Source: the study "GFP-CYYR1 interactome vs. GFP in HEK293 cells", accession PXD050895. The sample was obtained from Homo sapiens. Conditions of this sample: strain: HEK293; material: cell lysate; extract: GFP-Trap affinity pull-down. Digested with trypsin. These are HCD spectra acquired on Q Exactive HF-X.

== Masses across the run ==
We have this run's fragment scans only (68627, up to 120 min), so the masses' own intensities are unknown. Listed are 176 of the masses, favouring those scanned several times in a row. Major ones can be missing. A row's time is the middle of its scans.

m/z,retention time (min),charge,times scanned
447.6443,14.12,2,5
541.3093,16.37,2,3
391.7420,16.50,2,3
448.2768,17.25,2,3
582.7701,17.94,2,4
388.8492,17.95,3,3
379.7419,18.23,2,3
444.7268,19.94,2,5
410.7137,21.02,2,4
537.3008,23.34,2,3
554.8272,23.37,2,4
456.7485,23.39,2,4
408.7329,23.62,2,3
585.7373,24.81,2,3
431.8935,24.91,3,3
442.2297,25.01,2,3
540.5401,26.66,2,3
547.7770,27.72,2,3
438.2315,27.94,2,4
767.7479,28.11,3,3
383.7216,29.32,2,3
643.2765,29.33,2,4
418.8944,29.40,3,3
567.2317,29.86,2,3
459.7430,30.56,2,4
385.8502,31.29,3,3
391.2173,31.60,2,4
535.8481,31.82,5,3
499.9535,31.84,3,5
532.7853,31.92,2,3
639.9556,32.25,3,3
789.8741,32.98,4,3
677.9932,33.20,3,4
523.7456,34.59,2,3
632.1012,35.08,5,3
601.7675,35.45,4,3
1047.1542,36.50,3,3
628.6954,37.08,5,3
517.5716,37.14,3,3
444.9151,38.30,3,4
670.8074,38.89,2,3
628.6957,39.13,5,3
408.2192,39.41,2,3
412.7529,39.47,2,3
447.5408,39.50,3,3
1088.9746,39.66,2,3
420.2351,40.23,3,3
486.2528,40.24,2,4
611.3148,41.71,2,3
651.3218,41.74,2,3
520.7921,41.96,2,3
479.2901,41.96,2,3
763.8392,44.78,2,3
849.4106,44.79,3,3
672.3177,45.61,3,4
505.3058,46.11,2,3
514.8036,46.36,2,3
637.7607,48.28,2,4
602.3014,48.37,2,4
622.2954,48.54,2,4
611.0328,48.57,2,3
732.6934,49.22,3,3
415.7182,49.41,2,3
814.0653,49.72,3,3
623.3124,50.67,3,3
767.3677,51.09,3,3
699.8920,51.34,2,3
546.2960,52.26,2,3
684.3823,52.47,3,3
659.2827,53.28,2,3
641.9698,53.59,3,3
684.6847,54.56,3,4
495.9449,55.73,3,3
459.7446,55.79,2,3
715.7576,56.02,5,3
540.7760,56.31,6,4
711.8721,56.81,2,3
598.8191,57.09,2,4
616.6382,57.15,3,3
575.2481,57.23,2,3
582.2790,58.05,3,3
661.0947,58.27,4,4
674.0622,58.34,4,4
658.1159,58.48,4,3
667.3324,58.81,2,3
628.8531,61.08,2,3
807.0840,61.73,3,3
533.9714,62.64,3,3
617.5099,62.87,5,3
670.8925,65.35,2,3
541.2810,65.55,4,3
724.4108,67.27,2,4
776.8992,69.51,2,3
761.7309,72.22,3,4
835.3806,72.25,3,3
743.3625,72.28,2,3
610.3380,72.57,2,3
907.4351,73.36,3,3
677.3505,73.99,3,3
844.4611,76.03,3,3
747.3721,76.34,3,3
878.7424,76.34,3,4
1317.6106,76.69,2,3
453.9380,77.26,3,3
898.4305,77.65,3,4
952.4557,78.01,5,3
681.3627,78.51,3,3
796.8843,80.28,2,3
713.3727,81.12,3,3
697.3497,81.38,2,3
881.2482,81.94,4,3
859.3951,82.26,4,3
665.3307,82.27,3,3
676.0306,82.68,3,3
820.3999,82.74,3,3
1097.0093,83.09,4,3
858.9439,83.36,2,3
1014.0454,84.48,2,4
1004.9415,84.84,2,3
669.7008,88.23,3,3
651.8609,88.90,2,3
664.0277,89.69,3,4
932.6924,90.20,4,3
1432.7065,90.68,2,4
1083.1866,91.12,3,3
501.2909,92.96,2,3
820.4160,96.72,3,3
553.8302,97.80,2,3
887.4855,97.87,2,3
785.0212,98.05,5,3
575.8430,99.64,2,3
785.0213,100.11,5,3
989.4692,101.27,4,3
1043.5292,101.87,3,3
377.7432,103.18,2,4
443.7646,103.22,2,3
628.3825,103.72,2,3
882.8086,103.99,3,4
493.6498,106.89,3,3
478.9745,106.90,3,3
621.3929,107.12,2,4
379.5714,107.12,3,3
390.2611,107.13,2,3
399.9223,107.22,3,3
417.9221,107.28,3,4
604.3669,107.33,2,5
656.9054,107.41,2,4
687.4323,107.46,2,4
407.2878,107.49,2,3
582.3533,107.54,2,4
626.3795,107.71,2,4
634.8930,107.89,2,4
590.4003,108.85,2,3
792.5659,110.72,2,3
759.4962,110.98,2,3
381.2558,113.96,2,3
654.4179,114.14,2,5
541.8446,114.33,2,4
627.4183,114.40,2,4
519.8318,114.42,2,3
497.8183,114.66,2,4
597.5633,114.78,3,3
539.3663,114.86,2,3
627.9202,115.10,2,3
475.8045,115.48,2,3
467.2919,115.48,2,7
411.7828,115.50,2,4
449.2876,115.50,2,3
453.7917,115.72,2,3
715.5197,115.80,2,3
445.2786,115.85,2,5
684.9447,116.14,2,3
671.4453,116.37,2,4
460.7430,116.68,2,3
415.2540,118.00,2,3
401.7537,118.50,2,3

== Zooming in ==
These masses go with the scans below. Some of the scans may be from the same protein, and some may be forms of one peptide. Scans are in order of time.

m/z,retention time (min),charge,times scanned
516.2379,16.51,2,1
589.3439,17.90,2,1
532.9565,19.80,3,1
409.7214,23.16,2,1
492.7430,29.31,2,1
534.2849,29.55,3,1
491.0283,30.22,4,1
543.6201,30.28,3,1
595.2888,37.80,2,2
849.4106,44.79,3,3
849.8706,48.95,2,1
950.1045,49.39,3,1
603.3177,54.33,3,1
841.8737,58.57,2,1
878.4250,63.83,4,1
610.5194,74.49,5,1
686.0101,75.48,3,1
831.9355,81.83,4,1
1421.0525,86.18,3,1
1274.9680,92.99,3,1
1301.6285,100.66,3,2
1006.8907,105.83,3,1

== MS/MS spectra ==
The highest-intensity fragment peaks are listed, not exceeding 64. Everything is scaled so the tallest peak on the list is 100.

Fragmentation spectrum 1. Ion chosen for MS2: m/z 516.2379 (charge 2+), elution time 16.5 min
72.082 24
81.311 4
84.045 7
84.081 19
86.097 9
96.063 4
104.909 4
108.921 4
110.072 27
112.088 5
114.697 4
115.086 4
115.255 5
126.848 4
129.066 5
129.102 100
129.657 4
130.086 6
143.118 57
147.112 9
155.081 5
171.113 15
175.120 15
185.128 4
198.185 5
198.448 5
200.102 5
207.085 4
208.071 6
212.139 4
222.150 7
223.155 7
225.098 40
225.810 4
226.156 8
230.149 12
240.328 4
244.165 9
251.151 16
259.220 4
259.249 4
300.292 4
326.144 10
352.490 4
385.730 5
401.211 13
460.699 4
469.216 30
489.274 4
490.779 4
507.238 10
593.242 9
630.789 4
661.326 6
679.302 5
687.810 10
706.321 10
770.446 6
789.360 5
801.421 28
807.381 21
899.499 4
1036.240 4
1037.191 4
Best candidate: SHTLSGGCGGR
Assignment confidence: good, 90%
From: Insulin receptor substrate 2 (IRS2, Q9Y4H2)
Peak labels:
imm(L/I): 86.097
imm(H): 110.072
imm(R-NH3): 112.088
y_1: 175.120
b_2-H2O: 207.085
b_2: 225.098
b_3: 326.144
precursor-H2O++: 507.238
y_7: 593.242
y_8: 706.321
y_9-H2O: 789.360
y_9: 807.381

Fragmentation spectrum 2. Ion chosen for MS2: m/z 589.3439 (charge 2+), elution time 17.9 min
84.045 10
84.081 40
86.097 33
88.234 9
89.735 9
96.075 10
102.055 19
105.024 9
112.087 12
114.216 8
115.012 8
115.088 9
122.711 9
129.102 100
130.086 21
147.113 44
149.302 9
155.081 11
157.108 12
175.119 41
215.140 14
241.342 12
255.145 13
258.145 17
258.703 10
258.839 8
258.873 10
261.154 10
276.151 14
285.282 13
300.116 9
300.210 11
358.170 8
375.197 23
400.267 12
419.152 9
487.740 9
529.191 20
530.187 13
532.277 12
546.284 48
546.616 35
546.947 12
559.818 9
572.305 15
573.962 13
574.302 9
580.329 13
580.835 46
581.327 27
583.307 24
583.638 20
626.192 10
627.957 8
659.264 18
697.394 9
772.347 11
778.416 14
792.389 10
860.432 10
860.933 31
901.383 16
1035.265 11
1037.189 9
Best candidate: GPVRAPAEKPR
Assignment confidence: good, 90%
From: GTP cyclohydrolase 1 (GCH1, P30793)
Peak labels:
imm(E-H2O): 84.045
imm(K-NH3): 84.081
imm(E): 102.055
imm(R-NH3): 112.087
b_2: 155.081
y_1-H2O: 157.108
y_1: 175.119
y_2-NH3: 255.145
y_3: 400.267
precursor-H2O++: 580.329
precursor-NH3++: 580.835
y_6: 697.394
b_8: 778.416

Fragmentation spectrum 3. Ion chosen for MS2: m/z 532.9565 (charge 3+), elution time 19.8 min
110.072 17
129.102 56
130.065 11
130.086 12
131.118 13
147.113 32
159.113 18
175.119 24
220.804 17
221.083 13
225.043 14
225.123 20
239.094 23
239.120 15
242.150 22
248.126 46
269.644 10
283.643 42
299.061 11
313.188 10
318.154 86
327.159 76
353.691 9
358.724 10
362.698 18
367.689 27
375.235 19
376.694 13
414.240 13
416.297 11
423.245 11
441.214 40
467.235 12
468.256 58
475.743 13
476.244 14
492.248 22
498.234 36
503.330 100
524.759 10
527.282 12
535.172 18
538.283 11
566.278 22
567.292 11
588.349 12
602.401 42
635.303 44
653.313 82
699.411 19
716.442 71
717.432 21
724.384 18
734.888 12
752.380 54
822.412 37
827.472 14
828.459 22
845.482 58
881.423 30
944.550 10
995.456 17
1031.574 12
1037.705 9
Best candidate: RHNSASVENVSLRK
Assignment confidence: firm, 99%
From: Insulin receptor substrate 2 (IRS2, Q9Y4H2)
Peak labels:
imm(H): 110.072
y_1-H2O: 129.102
y_1-NH3: 130.086
y_1: 147.113
b_4-H2O++: 239.120
b_4++: 248.126
b_5++: 283.643
b_6-H2O++: 318.154
b_6++: 327.159
y_6++: 358.724
b_7-H2O++: 367.689
b_7++: 376.694
y_7-H2O++: 414.240
y_3: 416.297
y_7++: 423.245
b_8++: 441.214
b_9++: 498.234
y_4: 503.330
precursor-NH3+++: 527.282
a_5: 538.283
b_5: 566.278
y_5: 602.401
b_6-H2O: 635.303
b_6: 653.313
y_6-NH3: 699.411
y_6: 716.442
a_7: 724.384
b_7: 752.380
y_7-H2O: 827.472
y_7-NH3: 828.459
y_7: 845.482
b_8: 881.423
y_8: 944.550
b_9: 995.456
y_9: 1031.574

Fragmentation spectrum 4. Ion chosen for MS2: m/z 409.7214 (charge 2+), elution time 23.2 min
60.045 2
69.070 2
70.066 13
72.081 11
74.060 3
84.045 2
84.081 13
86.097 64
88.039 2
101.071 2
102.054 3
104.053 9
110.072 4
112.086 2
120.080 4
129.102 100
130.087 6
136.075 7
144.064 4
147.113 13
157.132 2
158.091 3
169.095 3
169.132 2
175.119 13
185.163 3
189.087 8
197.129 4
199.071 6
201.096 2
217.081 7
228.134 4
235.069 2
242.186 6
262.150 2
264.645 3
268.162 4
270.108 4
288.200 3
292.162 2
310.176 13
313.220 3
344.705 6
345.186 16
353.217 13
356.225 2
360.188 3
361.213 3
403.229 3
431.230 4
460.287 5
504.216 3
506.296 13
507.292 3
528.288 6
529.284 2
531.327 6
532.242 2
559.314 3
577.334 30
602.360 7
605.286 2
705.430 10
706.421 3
Best candidate: DTAAVVSR
Assignment confidence: firm, 99%
From: Rab11 family-interacting protein 1 (RAB11FIP1, Q6WKZ4)
Peak labels:
imm(S): 60.045
imm(V): 72.081
imm(T): 74.060
a_1: 88.039
imm(R-NH3): 112.086
y_1-NH3: 158.091
y_1: 175.119
a_2: 189.087
b_2-H2O: 199.071
b_2: 217.081
y_2: 262.150
b_3-H2O: 270.108
y_4: 460.287
y_5: 531.327
y_6: 602.360

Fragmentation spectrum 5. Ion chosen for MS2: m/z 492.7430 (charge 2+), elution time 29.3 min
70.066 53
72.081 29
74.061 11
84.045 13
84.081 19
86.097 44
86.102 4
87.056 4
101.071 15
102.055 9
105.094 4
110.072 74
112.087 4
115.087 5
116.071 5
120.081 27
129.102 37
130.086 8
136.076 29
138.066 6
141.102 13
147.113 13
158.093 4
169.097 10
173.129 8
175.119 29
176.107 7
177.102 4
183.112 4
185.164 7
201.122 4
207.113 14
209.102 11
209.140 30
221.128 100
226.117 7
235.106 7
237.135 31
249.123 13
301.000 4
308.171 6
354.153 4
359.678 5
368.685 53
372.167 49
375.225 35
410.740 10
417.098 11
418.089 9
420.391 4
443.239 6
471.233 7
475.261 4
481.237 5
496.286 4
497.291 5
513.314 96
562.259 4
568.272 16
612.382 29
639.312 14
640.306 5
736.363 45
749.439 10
Best candidate: TFPASGGGYK
Assignment confidence: firm, 99%
From: Insulin receptor substrate 2 (IRS2, Q9Y4H2)
Peak labels:
imm(P): 70.066
a_1: 74.061
imm(K-NH3): 84.081
imm(F): 120.081
y_1-H2O: 129.102
y_1-NH3: 130.086
imm(Y): 136.076
y_1: 147.113
a_2: 221.128
b_2: 249.123
y_8-H2O++: 359.678
y_8++: 368.685
y_5: 481.237
y_6: 568.272
y_7: 639.312
y_8: 736.363

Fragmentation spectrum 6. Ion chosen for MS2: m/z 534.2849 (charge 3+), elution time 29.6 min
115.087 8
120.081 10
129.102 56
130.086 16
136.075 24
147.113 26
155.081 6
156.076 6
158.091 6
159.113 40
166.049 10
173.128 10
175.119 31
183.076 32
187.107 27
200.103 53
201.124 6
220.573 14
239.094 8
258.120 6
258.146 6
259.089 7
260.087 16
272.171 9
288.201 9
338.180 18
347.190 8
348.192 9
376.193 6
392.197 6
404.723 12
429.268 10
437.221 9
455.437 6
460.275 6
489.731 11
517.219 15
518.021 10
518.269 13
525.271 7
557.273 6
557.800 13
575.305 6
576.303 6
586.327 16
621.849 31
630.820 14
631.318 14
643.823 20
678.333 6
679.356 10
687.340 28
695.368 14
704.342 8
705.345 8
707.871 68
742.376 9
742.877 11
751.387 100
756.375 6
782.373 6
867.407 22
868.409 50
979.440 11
Best candidate: VSGDAAQDLDRGLRK
Assignment confidence: firm, 99%
From: Insulin receptor substrate 2 (IRS2, Q9Y4H2)
Peak labels:
y_1-H2O: 129.102
y_1-NH3: 130.086
y_1: 147.113
a_2: 159.113
b_2: 187.107
internal-SGD: 260.087
y_7++: 429.268
y_10++: 586.327
y_11++: 621.849
y_12++: 679.356
y_13++: 707.871
y_14-H2O++: 742.376
y_14-NH3++: 742.877
y_14++: 751.387

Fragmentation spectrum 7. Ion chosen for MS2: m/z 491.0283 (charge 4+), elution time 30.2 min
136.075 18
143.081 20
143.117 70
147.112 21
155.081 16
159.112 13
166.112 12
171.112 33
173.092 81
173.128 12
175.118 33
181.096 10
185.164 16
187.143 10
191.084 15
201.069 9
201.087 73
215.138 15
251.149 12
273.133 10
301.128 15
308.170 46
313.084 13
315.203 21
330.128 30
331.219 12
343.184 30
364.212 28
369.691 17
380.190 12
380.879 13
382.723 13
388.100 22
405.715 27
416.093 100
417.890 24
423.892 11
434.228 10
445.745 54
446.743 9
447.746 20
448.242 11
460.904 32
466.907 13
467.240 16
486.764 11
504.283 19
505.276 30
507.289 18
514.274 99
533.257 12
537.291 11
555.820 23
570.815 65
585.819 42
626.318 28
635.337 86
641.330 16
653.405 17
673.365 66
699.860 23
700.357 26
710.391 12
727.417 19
Best candidate: HHHLVNLPPSQTGLVRR
Assignment confidence: good, 90%
From: Insulin receptor substrate 2 (IRS2, Q9Y4H2)
Peak labels:
y_2++: 166.112
y_1: 175.118
y_2: 331.219
b_6++: 369.691
precursor-NH3++++: 486.764
y_9++: 507.289
b_9-H2O++: 514.274
y_10++: 555.820

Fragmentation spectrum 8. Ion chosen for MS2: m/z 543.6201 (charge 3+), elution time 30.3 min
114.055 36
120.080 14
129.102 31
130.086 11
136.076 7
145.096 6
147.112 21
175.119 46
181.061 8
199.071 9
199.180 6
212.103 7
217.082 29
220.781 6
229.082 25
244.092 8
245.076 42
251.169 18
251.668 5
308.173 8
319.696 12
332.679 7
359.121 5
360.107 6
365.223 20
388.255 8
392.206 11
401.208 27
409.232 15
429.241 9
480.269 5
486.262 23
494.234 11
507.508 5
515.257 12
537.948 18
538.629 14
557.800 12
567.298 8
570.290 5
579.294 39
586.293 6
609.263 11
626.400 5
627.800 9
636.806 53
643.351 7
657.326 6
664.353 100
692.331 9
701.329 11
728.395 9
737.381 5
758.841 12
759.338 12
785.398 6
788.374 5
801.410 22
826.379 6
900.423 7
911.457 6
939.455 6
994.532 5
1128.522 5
Best candidate: RVSGDAAQDLDRGLR
Assignment confidence: firm, 99%
From: Insulin receptor substrate 2 (IRS2, Q9Y4H2)
Peak labels:
b_2-NH3++: 120.080
y_1: 175.119
y_4++: 251.169
y_6++: 365.223
b_5: 515.257
precursor-NH3+++: 537.948
y_10++: 557.800
b_6: 586.293
b_7: 657.326
b_8: 785.398
b_9: 900.423
b_11: 1128.522

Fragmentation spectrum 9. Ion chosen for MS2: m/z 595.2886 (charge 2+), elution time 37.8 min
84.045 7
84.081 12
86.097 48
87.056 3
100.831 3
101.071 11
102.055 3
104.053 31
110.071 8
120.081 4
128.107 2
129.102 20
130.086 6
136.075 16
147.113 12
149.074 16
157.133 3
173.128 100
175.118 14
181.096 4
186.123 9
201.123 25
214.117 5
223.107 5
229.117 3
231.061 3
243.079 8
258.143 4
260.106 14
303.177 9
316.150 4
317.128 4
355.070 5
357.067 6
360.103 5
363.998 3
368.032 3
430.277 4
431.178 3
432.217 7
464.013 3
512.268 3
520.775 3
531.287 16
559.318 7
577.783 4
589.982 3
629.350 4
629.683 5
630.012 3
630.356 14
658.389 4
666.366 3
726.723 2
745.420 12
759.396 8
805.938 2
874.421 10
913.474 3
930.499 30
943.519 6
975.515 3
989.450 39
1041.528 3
Best candidate: SIDDEVVEQR
Assignment confidence: firm, 99%
From: 5'-AMP-activated protein kinase catalytic subunit alpha-2 (PRKAA2, P54646)
Peak labels:
imm(E-H2O): 84.045
imm(L/I): 86.097
imm(Q): 101.071
imm(E): 102.055
a_2: 173.128
y_1: 175.118
b_2: 201.123
internal-ID: 229.117
internal-DD: 231.061
y_2: 303.177
b_3: 316.150
internal-DDE: 360.103
b_4: 431.178
y_3: 432.217
y_4: 531.287
y_5: 630.356
y_6: 759.396
y_7: 874.421
y_8: 989.450

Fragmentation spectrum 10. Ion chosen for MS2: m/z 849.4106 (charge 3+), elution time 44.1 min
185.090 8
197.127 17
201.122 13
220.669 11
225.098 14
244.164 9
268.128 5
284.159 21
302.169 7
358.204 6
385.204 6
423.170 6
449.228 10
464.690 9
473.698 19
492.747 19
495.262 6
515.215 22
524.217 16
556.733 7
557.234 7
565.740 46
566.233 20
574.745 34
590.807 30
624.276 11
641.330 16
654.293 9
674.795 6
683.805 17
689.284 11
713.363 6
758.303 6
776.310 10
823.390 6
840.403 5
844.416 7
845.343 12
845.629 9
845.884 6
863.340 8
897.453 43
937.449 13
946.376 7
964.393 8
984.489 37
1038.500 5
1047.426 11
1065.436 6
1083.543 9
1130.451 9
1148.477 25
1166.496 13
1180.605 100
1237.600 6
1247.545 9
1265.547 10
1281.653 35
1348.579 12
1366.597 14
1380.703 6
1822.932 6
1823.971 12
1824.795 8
Best candidate: HSSETFSSTTTVTPVSPSFAHNPK
Assignment confidence: firm, 99%
From: Insulin receptor substrate 2 (IRS2, Q9Y4H2)
Peak labels:
internal-SP: 185.090
internal-PV: 197.127
internal-TV: 201.122
b_2: 225.098
y_2: 244.164
internal-PVS: 284.159
internal-TTV: 302.169
y_3: 358.204
internal-TPVS: 385.204
b_4-H2O: 423.170
y_8++: 449.228
b_9-H2O++: 473.698
y_9++: 492.747
y_4: 495.262
b_5-H2O: 524.217
b_11-H2O++: 574.745
y_11++: 590.807
b_12-H2O++: 624.276
y_12++: 641.330
internal-PSFAHN: 654.293
b_13-H2O++: 674.795
b_13++: 683.805
b_6: 689.284
y_6: 713.363
b_7-H2O: 758.303
b_7: 776.310
b_8-H2O: 845.343
b_8: 863.340
y_8: 897.453
b_9-H2O: 946.376
b_9: 964.393
y_9: 984.489
b_10-H2O: 1047.426
b_10: 1065.436
y_10: 1083.543
b_11-H2O: 1148.477
b_11: 1166.496
y_11: 1180.605
b_12-H2O: 1247.545
b_12: 1265.547
y_12: 1281.653
b_13-H2O: 1348.579
b_13: 1366.597
y_13: 1380.703

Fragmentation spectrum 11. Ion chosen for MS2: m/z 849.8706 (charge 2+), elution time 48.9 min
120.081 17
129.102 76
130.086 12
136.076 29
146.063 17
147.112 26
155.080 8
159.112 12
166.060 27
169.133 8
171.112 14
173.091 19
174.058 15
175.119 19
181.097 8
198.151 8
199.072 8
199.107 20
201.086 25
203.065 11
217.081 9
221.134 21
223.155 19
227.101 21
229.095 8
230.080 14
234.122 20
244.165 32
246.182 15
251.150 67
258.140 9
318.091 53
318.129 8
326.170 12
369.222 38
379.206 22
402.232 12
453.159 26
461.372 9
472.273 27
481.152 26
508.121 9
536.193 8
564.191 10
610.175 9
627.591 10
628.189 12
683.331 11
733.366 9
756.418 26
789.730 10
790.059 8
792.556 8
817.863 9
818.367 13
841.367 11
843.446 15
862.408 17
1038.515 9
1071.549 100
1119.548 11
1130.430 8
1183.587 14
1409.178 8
Best candidate: SDDYM(+15.99)PMSPASVSAPK
Assignment confidence: firm, 99%
From: Insulin receptor substrate 2 (IRS2, Q9Y4H2)
Peak labels:
y_1-H2O: 129.102
y_1-NH3: 130.086
imm(Y): 136.076
y_1: 147.112
b_2: 203.065
y_2: 244.165
b_3: 318.091
y_4: 402.232
a_4: 453.159
b_4: 481.152
b_5-CH4SO: 564.191
b_5-H2O: 610.175
b_5: 628.189
y_8: 756.418
precursor-CH4SO++: 817.863
precursor-CH4SO++ M+1: 818.367
y_9: 843.446
y_11: 1071.549

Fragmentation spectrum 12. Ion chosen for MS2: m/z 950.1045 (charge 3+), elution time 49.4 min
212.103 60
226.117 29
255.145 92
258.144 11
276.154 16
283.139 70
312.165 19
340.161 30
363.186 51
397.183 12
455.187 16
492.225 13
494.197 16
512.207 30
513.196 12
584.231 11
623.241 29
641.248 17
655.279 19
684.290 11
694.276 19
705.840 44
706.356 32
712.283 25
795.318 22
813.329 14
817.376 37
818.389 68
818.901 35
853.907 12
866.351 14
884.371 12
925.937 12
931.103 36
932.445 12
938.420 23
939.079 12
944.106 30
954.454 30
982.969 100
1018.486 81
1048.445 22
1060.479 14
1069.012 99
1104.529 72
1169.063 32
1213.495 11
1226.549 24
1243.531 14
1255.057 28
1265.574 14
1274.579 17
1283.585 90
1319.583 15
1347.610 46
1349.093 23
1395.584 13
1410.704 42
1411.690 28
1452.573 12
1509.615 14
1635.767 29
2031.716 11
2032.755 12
Best candidate: GPGAGGDEATAGGGSAPQPPRLEYYESEK
Assignment confidence: firm, 98%
From: Insulin receptor substrate 2 (IRS2, Q9Y4H2)
Peak labels:
b_3: 212.103
internal-PQ: 226.117
a_4: 255.145
y_2-H2O: 258.144
y_2: 276.154
b_4: 283.139
a_5: 312.165
b_5: 340.161
y_3: 363.186
b_6: 397.183
internal-PGAGGD: 455.187
y_4: 492.225
b_7-H2O: 494.197
b_7: 512.207
b_8-H2O: 623.241
b_8: 641.248
y_5: 655.279
a_9: 684.290
b_9-H2O: 694.276
y_11++: 705.840
b_9: 712.283
b_10-H2O: 795.318
b_10: 813.329
y_13++: 818.389
y_14++: 853.907
b_11-H2O: 866.351
b_11: 884.371
y_16++: 925.937
precursor-H2O+++: 944.106
y_17++: 954.454
y_18++: 982.969
y_19++: 1018.486
y_8: 1060.479
y_20++: 1069.012
y_21++: 1104.529
y_22++: 1169.063
b_16: 1213.495
y_23++: 1226.549
y_24++: 1255.057
y_25-H2O++: 1274.579
y_25++: 1283.585
y_27++: 1347.610
y_11: 1410.704
y_13: 1635.767

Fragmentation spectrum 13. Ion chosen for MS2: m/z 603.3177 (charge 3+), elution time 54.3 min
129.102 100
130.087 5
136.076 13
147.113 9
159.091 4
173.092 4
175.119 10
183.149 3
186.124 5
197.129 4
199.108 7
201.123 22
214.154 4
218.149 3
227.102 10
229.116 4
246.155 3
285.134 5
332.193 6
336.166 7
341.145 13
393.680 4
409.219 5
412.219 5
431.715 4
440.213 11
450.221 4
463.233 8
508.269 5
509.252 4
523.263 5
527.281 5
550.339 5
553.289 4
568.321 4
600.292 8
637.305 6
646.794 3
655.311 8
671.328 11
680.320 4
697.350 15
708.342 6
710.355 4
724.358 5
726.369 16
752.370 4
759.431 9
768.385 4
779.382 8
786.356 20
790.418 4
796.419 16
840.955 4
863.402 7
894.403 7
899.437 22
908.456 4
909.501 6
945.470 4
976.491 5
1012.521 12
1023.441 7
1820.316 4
Best candidate: DLKPENVLLDAHMNAK
Assignment confidence: firm, 99%
From: 5'-AMP-activated protein kinase catalytic subunit alpha-2 (PRKAA2, P54646) (or a close relative)
Peak labels:
y_1-H2O: 129.102
y_1-NH3: 130.087
y_1: 147.113
a_2: 201.123
y_2: 218.149
b_2: 229.116
y_3: 332.193
y_6++: 336.166
internal-PEN: 341.145
y_7++: 393.680
internal-PENV: 440.213
y_8++: 450.221
y_4: 463.233
y_14+++: 527.281
y_5: 600.292
y_6: 671.328
b_6-NH3: 680.320
b_6: 697.350
y_13++: 726.369
y_7: 786.356
y_14++: 790.418
b_7: 796.419
y_8: 899.437
b_8: 909.501
y_9: 1012.521

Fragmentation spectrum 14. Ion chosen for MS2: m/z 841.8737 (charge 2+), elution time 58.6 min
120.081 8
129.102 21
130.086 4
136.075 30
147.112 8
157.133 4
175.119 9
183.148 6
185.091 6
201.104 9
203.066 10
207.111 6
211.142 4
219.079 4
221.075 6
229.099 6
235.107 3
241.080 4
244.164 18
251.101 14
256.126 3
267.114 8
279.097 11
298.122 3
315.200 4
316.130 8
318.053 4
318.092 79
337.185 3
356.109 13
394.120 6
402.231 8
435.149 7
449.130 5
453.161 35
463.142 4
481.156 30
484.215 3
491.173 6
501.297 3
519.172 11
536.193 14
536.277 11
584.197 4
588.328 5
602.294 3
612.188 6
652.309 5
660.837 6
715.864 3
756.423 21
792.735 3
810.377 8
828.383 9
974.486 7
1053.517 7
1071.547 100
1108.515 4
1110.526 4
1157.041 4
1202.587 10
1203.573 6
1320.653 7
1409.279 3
Relative to scan 11, the neutral mass is about 15.99 Da lighter. The peaks in common include scan 11's b_2, b_3, b_4, y_1, y_2, y_4, y_8 and y_11. Shifted by that mass: scan 11's b_5 to 612.188.
Best candidate: SDDYMPMSPASVSAPK
Assignment confidence: firm, 99%
From: Insulin receptor substrate 2 (IRS2, Q9Y4H2)
Peak labels:
y_1-H2O: 129.102
y_1-NH3: 130.086
imm(Y): 136.075
y_1: 147.112
internal-SP: 185.091
internal-MP-CO: 201.104
b_2: 203.066
internal-MS: 219.079
internal-MP: 229.099
y_2: 244.164
internal-DY-CO: 251.101
internal-SPA: 256.126
internal-DY: 279.097
internal-PMS-H2O: 298.122
y_3: 315.200
internal-PMS: 316.130
b_3: 318.092
internal-DDY: 394.120
y_4: 402.231
a_4: 453.161
b_4-H2O: 463.142
b_4: 481.156
y_5: 501.297
y_11++: 536.277
a_5: 584.197
y_6: 588.328
b_5: 612.188
y_8: 756.423
y_10: 974.486
y_11: 1071.547
y_12: 1202.587

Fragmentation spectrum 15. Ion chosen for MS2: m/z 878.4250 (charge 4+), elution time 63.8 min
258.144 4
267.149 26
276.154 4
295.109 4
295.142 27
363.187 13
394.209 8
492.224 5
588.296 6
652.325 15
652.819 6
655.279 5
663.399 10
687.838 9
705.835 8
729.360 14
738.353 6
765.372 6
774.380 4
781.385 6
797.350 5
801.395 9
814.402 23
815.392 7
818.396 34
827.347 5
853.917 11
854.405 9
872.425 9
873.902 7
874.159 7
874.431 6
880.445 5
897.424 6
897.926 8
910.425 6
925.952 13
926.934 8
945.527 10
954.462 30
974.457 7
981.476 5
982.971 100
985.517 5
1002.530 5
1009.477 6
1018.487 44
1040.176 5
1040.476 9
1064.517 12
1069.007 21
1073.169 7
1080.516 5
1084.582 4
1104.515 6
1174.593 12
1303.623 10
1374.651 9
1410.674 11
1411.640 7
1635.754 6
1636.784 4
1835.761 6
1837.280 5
Compared with scan 12, the neutral mass is about 662.38 Da heavier. Recurring here: scan 12's y_13++, y_14++, y_16++, y_17++, y_18++, y_19++, y_20++ and y_21++. Moved by the same mass: that scan's b_4 to 945.527 (b_9 here), b_5 to 1002.530 (b_10 here), b_7 to 1174.593 (b_12 here), b_8 to 1303.623 (b_13 here), b_9 to 1374.651 (b_14 here).
Best candidate: FFVLRGPGAGGDEATAGGGSAPQPPRLEYYESEK
Assignment confidence: firm, 99%
From: Insulin receptor substrate 2 (IRS2, Q9Y4H2)
Peak labels:
y_2-H2O: 258.144
a_2: 267.149
y_2: 276.154
b_2: 295.142
y_3: 363.187
b_3: 394.209
y_4: 492.224
b_13++: 652.325
y_5: 655.279
b_5: 663.399
b_14++: 687.838
y_11++: 705.835
b_15-H2O++: 729.360
b_15++: 738.353
b_16-NH3++: 765.372
y_13++: 818.396
y_14++: 853.917
precursor-NH3++++: 874.159
y_15++: 897.424
y_15++ M+1: 897.926
y_16++: 925.952
b_9: 945.527
y_17++: 954.462
y_18-NH3++: 974.457
y_18++: 982.971
b_10-NH3: 985.517
b_10: 1002.530
y_19-H2O++: 1009.477
y_19++: 1018.487
y_20++: 1069.007
y_21++: 1104.515
b_12: 1174.593
b_13: 1303.623
b_14: 1374.651
y_11: 1410.674

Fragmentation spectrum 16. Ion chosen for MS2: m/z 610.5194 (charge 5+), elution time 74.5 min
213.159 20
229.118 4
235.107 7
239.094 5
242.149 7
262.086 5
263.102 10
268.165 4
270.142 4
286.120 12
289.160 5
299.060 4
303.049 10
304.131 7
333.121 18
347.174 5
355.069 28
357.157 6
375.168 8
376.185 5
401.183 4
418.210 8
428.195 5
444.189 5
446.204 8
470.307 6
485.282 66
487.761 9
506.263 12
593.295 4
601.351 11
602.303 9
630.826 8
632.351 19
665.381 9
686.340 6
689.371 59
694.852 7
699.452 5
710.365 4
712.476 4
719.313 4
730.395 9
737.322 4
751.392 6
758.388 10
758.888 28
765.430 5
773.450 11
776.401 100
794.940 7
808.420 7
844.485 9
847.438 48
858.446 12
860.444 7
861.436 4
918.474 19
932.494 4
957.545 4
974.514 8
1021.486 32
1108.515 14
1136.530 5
Best candidate: RLSLMEQVSGVEAFLQASQPPDPHRGAK
Assignment confidence: good, 90%
From: Insulin receptor substrate 2 (IRS2, Q9Y4H2)
Peak labels:
b_4: 470.307
y_9++: 487.761
b_5: 601.351
y_12++: 630.826
y_6: 665.381
y_13-NH3++: 686.340
y_13++: 694.852
b_6: 730.395
y_14++: 751.392
b_7: 858.446
y_16++: 860.444
y_9: 974.514

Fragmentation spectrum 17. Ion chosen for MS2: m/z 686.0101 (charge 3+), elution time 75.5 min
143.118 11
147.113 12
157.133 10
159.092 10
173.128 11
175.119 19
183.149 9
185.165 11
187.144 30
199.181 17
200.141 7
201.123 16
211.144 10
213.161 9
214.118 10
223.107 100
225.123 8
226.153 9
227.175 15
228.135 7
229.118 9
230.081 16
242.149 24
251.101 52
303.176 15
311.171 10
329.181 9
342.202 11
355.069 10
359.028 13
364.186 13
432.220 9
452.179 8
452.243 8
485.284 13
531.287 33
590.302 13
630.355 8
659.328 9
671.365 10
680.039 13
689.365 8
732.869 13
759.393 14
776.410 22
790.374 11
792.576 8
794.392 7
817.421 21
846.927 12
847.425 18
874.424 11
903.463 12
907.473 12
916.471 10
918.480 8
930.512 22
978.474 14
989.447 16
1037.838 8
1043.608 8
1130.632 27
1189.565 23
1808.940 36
Compared with scan 9, this peptide measures about 866.45 Da heavier. Shared peaks include that scan's y_1, y_2, y_3, y_4, y_5, y_6, y_7 and y_8.
Best candidate: SYLLDFKSIDDEVVEQR
Assignment confidence: firm, 99%
From: 5'-AMP-activated protein kinase catalytic subunit alpha-2 (PRKAA2, P54646)
Peak labels:
y_1: 175.119
a_2: 223.107
b_2: 251.101
y_2: 303.176
internal-LLD: 342.202
b_3: 364.186
y_3: 432.220
y_4: 531.287
y_5: 630.355
y_11++: 659.328
y_12++: 732.869
y_6: 759.393
y_13++: 790.374
y_14++: 846.927
y_14++ M+1: 847.425
y_7: 874.424
y_15++: 903.463
y_8: 989.447
y_10: 1189.565
Probable co-eluting peptide: LQSILNIGNFPR/2 at m/z 686.39, with b_2 242.149, b_3 329.181, y_5 590.302, y_8 930.512, y_10 1130.632

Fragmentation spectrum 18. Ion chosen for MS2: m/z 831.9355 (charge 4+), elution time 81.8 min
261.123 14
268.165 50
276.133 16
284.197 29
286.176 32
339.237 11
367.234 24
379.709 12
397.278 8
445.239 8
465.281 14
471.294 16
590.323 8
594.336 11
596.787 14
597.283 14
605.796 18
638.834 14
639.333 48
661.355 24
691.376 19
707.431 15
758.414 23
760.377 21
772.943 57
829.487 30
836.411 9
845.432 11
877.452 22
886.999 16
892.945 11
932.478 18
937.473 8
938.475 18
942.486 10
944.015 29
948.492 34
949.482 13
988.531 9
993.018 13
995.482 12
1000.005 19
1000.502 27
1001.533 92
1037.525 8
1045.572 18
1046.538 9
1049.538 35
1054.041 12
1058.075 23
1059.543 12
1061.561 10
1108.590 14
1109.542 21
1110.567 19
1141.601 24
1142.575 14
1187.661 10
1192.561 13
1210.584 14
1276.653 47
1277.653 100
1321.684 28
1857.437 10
Best candidate: unidentified

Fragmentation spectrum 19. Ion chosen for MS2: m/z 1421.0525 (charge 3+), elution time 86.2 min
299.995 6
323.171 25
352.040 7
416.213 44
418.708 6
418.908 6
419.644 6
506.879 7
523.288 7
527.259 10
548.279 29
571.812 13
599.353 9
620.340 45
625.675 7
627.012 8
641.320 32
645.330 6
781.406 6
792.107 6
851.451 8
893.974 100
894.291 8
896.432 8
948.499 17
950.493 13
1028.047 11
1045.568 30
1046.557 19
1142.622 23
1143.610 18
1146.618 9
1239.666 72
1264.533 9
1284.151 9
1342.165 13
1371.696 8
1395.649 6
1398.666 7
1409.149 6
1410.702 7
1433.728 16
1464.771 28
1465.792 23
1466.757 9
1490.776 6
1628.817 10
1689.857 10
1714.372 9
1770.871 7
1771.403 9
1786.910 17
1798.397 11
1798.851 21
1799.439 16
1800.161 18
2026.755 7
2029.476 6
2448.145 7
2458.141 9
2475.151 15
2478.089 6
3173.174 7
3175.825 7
Best candidate: ETSAGFQNGLNYIAIDVREEPGLPPQPQPPPPPLPQPGDK
Assignment confidence: good, 90%
From: Insulin receptor substrate 2 (IRS2, Q9Y4H2)
Peak labels:
internal-PPQ: 323.171
y_4: 416.213
y_10++: 523.288
internal-PPQPQ: 548.279
y_11++: 571.812
internal-PPPPPL: 599.353
y_12++: 620.340
y_6: 641.320
internal-PPQPQP: 645.330
y_8: 851.451
y_17++: 893.974
y_9: 948.499
y_10: 1045.568
y_11: 1142.622
y_12: 1239.666
b_13: 1395.649
y_14: 1464.771
b_23-NH3: 2458.141

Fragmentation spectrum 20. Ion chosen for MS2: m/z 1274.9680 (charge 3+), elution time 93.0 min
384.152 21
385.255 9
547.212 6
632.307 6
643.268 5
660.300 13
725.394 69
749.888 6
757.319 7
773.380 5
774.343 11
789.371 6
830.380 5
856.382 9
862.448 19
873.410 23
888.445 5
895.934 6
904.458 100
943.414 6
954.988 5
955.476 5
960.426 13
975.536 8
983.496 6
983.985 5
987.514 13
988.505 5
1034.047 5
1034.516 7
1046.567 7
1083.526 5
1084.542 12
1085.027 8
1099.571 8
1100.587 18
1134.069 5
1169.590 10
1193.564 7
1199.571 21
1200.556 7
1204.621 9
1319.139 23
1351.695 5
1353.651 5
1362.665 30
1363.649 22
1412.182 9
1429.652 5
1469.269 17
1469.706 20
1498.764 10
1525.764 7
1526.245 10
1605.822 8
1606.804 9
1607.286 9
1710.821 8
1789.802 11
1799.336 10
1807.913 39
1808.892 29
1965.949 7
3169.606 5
Best candidate: LLPNGDYLNVSPSDAVTTGTPPDFFSAALHPGGEPLR
Assignment confidence: firm, 99%
From: Insulin receptor substrate 2 (IRS2, Q9Y4H2)
Peak labels:
internal-PNGD: 384.152
y_3: 385.255
internal-PNGDY: 547.212
internal-PNGDYL: 660.300
y_7: 725.394
y_14++: 749.888
b_7: 773.380
y_8: 862.448
y_17-NH3++: 895.934
y_17++: 904.458
y_18++: 954.988
y_9: 975.536
y_19++: 983.496
y_10: 1046.567
y_21++: 1084.542
b_10: 1099.571
y_11-NH3: 1100.587
y_22++: 1134.069
y_23++: 1169.590
y_35+++: 1199.571
y_12: 1204.621
y_26++: 1319.139
y_13: 1351.695
b_13-NH3: 1353.651
y_27++: 1362.665
y_28++: 1412.182
y_14: 1498.764
y_30++: 1525.764
y_31++: 1607.286
b_34-H2O++: 1710.821
y_17: 1807.913
y_19: 1965.949

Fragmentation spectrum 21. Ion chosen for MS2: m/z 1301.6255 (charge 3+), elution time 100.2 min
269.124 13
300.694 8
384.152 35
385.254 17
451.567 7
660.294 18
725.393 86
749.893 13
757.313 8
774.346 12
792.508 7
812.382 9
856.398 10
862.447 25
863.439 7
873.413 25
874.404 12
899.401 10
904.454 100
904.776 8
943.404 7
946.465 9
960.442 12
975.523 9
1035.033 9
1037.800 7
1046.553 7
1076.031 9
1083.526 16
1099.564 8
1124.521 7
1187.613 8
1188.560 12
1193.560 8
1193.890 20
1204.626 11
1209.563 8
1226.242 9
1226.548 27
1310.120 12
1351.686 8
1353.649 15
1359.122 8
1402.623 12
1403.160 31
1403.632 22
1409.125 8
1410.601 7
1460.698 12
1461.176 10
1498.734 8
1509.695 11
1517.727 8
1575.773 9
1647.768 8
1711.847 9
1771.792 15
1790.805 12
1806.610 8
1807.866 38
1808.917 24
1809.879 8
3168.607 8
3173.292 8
Best candidate: LLPNGDYLNVSPSDAVTTGT(+79.97)PPDFFSAALHPGGEPLR
Assignment confidence: tentative, 50%
Other candidates: LLPNGDYLNVSPSDAVT(+79.97)TGTPPDFFSAALHPGGEPLR [speculative, 20%]; LLPNGDYLNVSPSDAVTT(+79.97)GTPPDFFSAALHPGGEPLR [speculative, 15%]
Positional isomers that this scan does not fully resolve.
From: Insulin receptor substrate 2 (IRS2, Q9Y4H2)
Peak labels, assuming the first:
internal-PNG: 269.124
y_3: 385.254
internal-PNGDYL: 660.294
y_7: 725.393
y_14++: 749.893
y_8: 862.447
y_17++: 904.454
y_9: 975.523
y_10: 1046.553
b_10: 1099.564
y_21++: 1124.521
y_12-NH3: 1187.613
y_12: 1204.626
y_23++: 1209.563
y_26-H3PO4++: 1310.120
y_13: 1351.686
b_13-NH3: 1353.649
y_26++: 1359.122
y_27++: 1402.623
y_28-H3PO4++: 1403.160
y_17: 1807.866

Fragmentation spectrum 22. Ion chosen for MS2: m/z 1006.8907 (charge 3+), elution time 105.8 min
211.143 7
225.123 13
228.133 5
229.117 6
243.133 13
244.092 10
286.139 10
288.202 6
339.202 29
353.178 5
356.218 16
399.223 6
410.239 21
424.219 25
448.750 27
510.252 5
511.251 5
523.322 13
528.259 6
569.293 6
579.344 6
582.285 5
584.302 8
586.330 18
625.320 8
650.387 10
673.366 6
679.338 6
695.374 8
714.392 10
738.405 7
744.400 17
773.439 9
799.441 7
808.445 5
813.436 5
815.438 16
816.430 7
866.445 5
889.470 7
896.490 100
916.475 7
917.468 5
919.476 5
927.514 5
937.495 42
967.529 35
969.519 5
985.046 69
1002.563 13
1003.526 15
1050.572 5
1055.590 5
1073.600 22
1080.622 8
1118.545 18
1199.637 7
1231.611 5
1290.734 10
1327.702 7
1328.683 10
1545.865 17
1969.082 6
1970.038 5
Best candidate: (+42.01)-SLLGDPLQALPPSAAPTGPLLAPPAGATLNR
Assignment confidence: good, 90%
From: Mucosa-associated lymphoid tissue lymphoma translocation protein 1 (MALT1, Q9UDY8)
Peak labels:
internal-PL: 211.143
b_2-H2O: 225.123
internal-LN: 228.133
b_2: 243.133
internal-LGD: 286.139
internal-PLQ: 339.202
internal-PPSA: 353.178
b_3: 356.218
internal-LLGD: 399.223
internal-PLQA: 410.239
internal-PPSAA: 424.219
y_9++: 448.750
b_5-H2O: 510.252
internal-PLQAL: 523.322
b_5: 528.259
internal-PTGPLL: 579.344
b_6: 625.320
b_7: 738.405
y_16++: 773.439
y_8: 799.441
b_8: 866.445
y_9: 896.490
b_9-H2O: 919.476
y_20-H2O++: 927.514
b_9: 937.495
y_10: 967.529
y_21++: 985.046
b_10: 1050.572
y_11: 1080.622
y_13: 1290.734
y_16: 1545.865
y_21: 1969.082

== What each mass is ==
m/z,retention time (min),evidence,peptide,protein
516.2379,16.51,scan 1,SHTLSGGCGGR,IRS2
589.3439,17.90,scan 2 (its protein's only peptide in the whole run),GPVRAPAEKPR,GCH1 (rests on one peptide)
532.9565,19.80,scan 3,RHNSASVENVSLRK,IRS2
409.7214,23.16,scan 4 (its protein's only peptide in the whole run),DTAAVVSR,RAB11FIP1 (rests on one peptide)
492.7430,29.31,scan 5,TFPASGGGYK,IRS2
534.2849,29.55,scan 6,VSGDAAQDLDRGLRK,IRS2
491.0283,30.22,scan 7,HHHLVNLPPSQTGLVRR,IRS2
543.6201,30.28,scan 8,RVSGDAAQDLDRGLR,IRS2
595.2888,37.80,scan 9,SIDDEVVEQR,PRKAA2
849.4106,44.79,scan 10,HSSETFSSTTTVTPVSPSFAHNPK,IRS2
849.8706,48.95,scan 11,SDDYM(+15.99)PMSPASVSAPK,IRS2
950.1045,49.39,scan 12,GPGAGGDEATAGGGSAPQPPRLEYYESEK,IRS2
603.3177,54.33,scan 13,DLKPENVLLDAHMNAK,PRKAA2 (or a close relative)
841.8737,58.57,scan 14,SDDYMPMSPASVSAPK,IRS2
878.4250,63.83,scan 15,FFVLRGPGAGGDEATAGGGSAPQPPRLEYYESEK,IRS2
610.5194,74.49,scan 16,RLSLMEQVSGVEAFLQASQPPDPHRGAK,IRS2
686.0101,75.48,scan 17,SYLLDFKSIDDEVVEQR,PRKAA2
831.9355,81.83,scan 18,no label,-
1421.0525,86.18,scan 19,ETSAGFQNGLNYIAIDVREEPGLPPQPQPPPPPLPQPGDK,IRS2
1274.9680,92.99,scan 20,LLPNGDYLNVSPSDAVTTGTPPDFFSAALHPGGEPLR,IRS2
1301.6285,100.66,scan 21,LLPNGDYLNVSPSDAVTTGT(+79.97)PPDFFSAALHPGGEPLR (site uncertain),IRS2
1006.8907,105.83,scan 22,(+42.01)-SLLGDPLQALPPSAAPTGPLLAPPAGATLNR,MALT1

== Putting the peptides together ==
- Scans 1, 3, 5, 6, 7, 8, 10, 11, 12, 14, 15, 16, 19, 20 and 21: 13 peptides of Insulin receptor substrate 2 (IRS2, Q9Y4H2). These scans cover residues 47-80, 325-341, 402-412, 558-573, 672-687, 719-728, 760-796, 1107-1134, 1147-1184 and 1242-1281 of its 1338 residues.
- Scans 9, 13 and 17: 3 peptides of 5'-AMP-activated protein kinase catalytic subunit alpha-2 (PRKAA2, P54646). These scans cover residues 139-154 and 464-480 of its 552 residues. 1 of the peptides could also come from a close relative.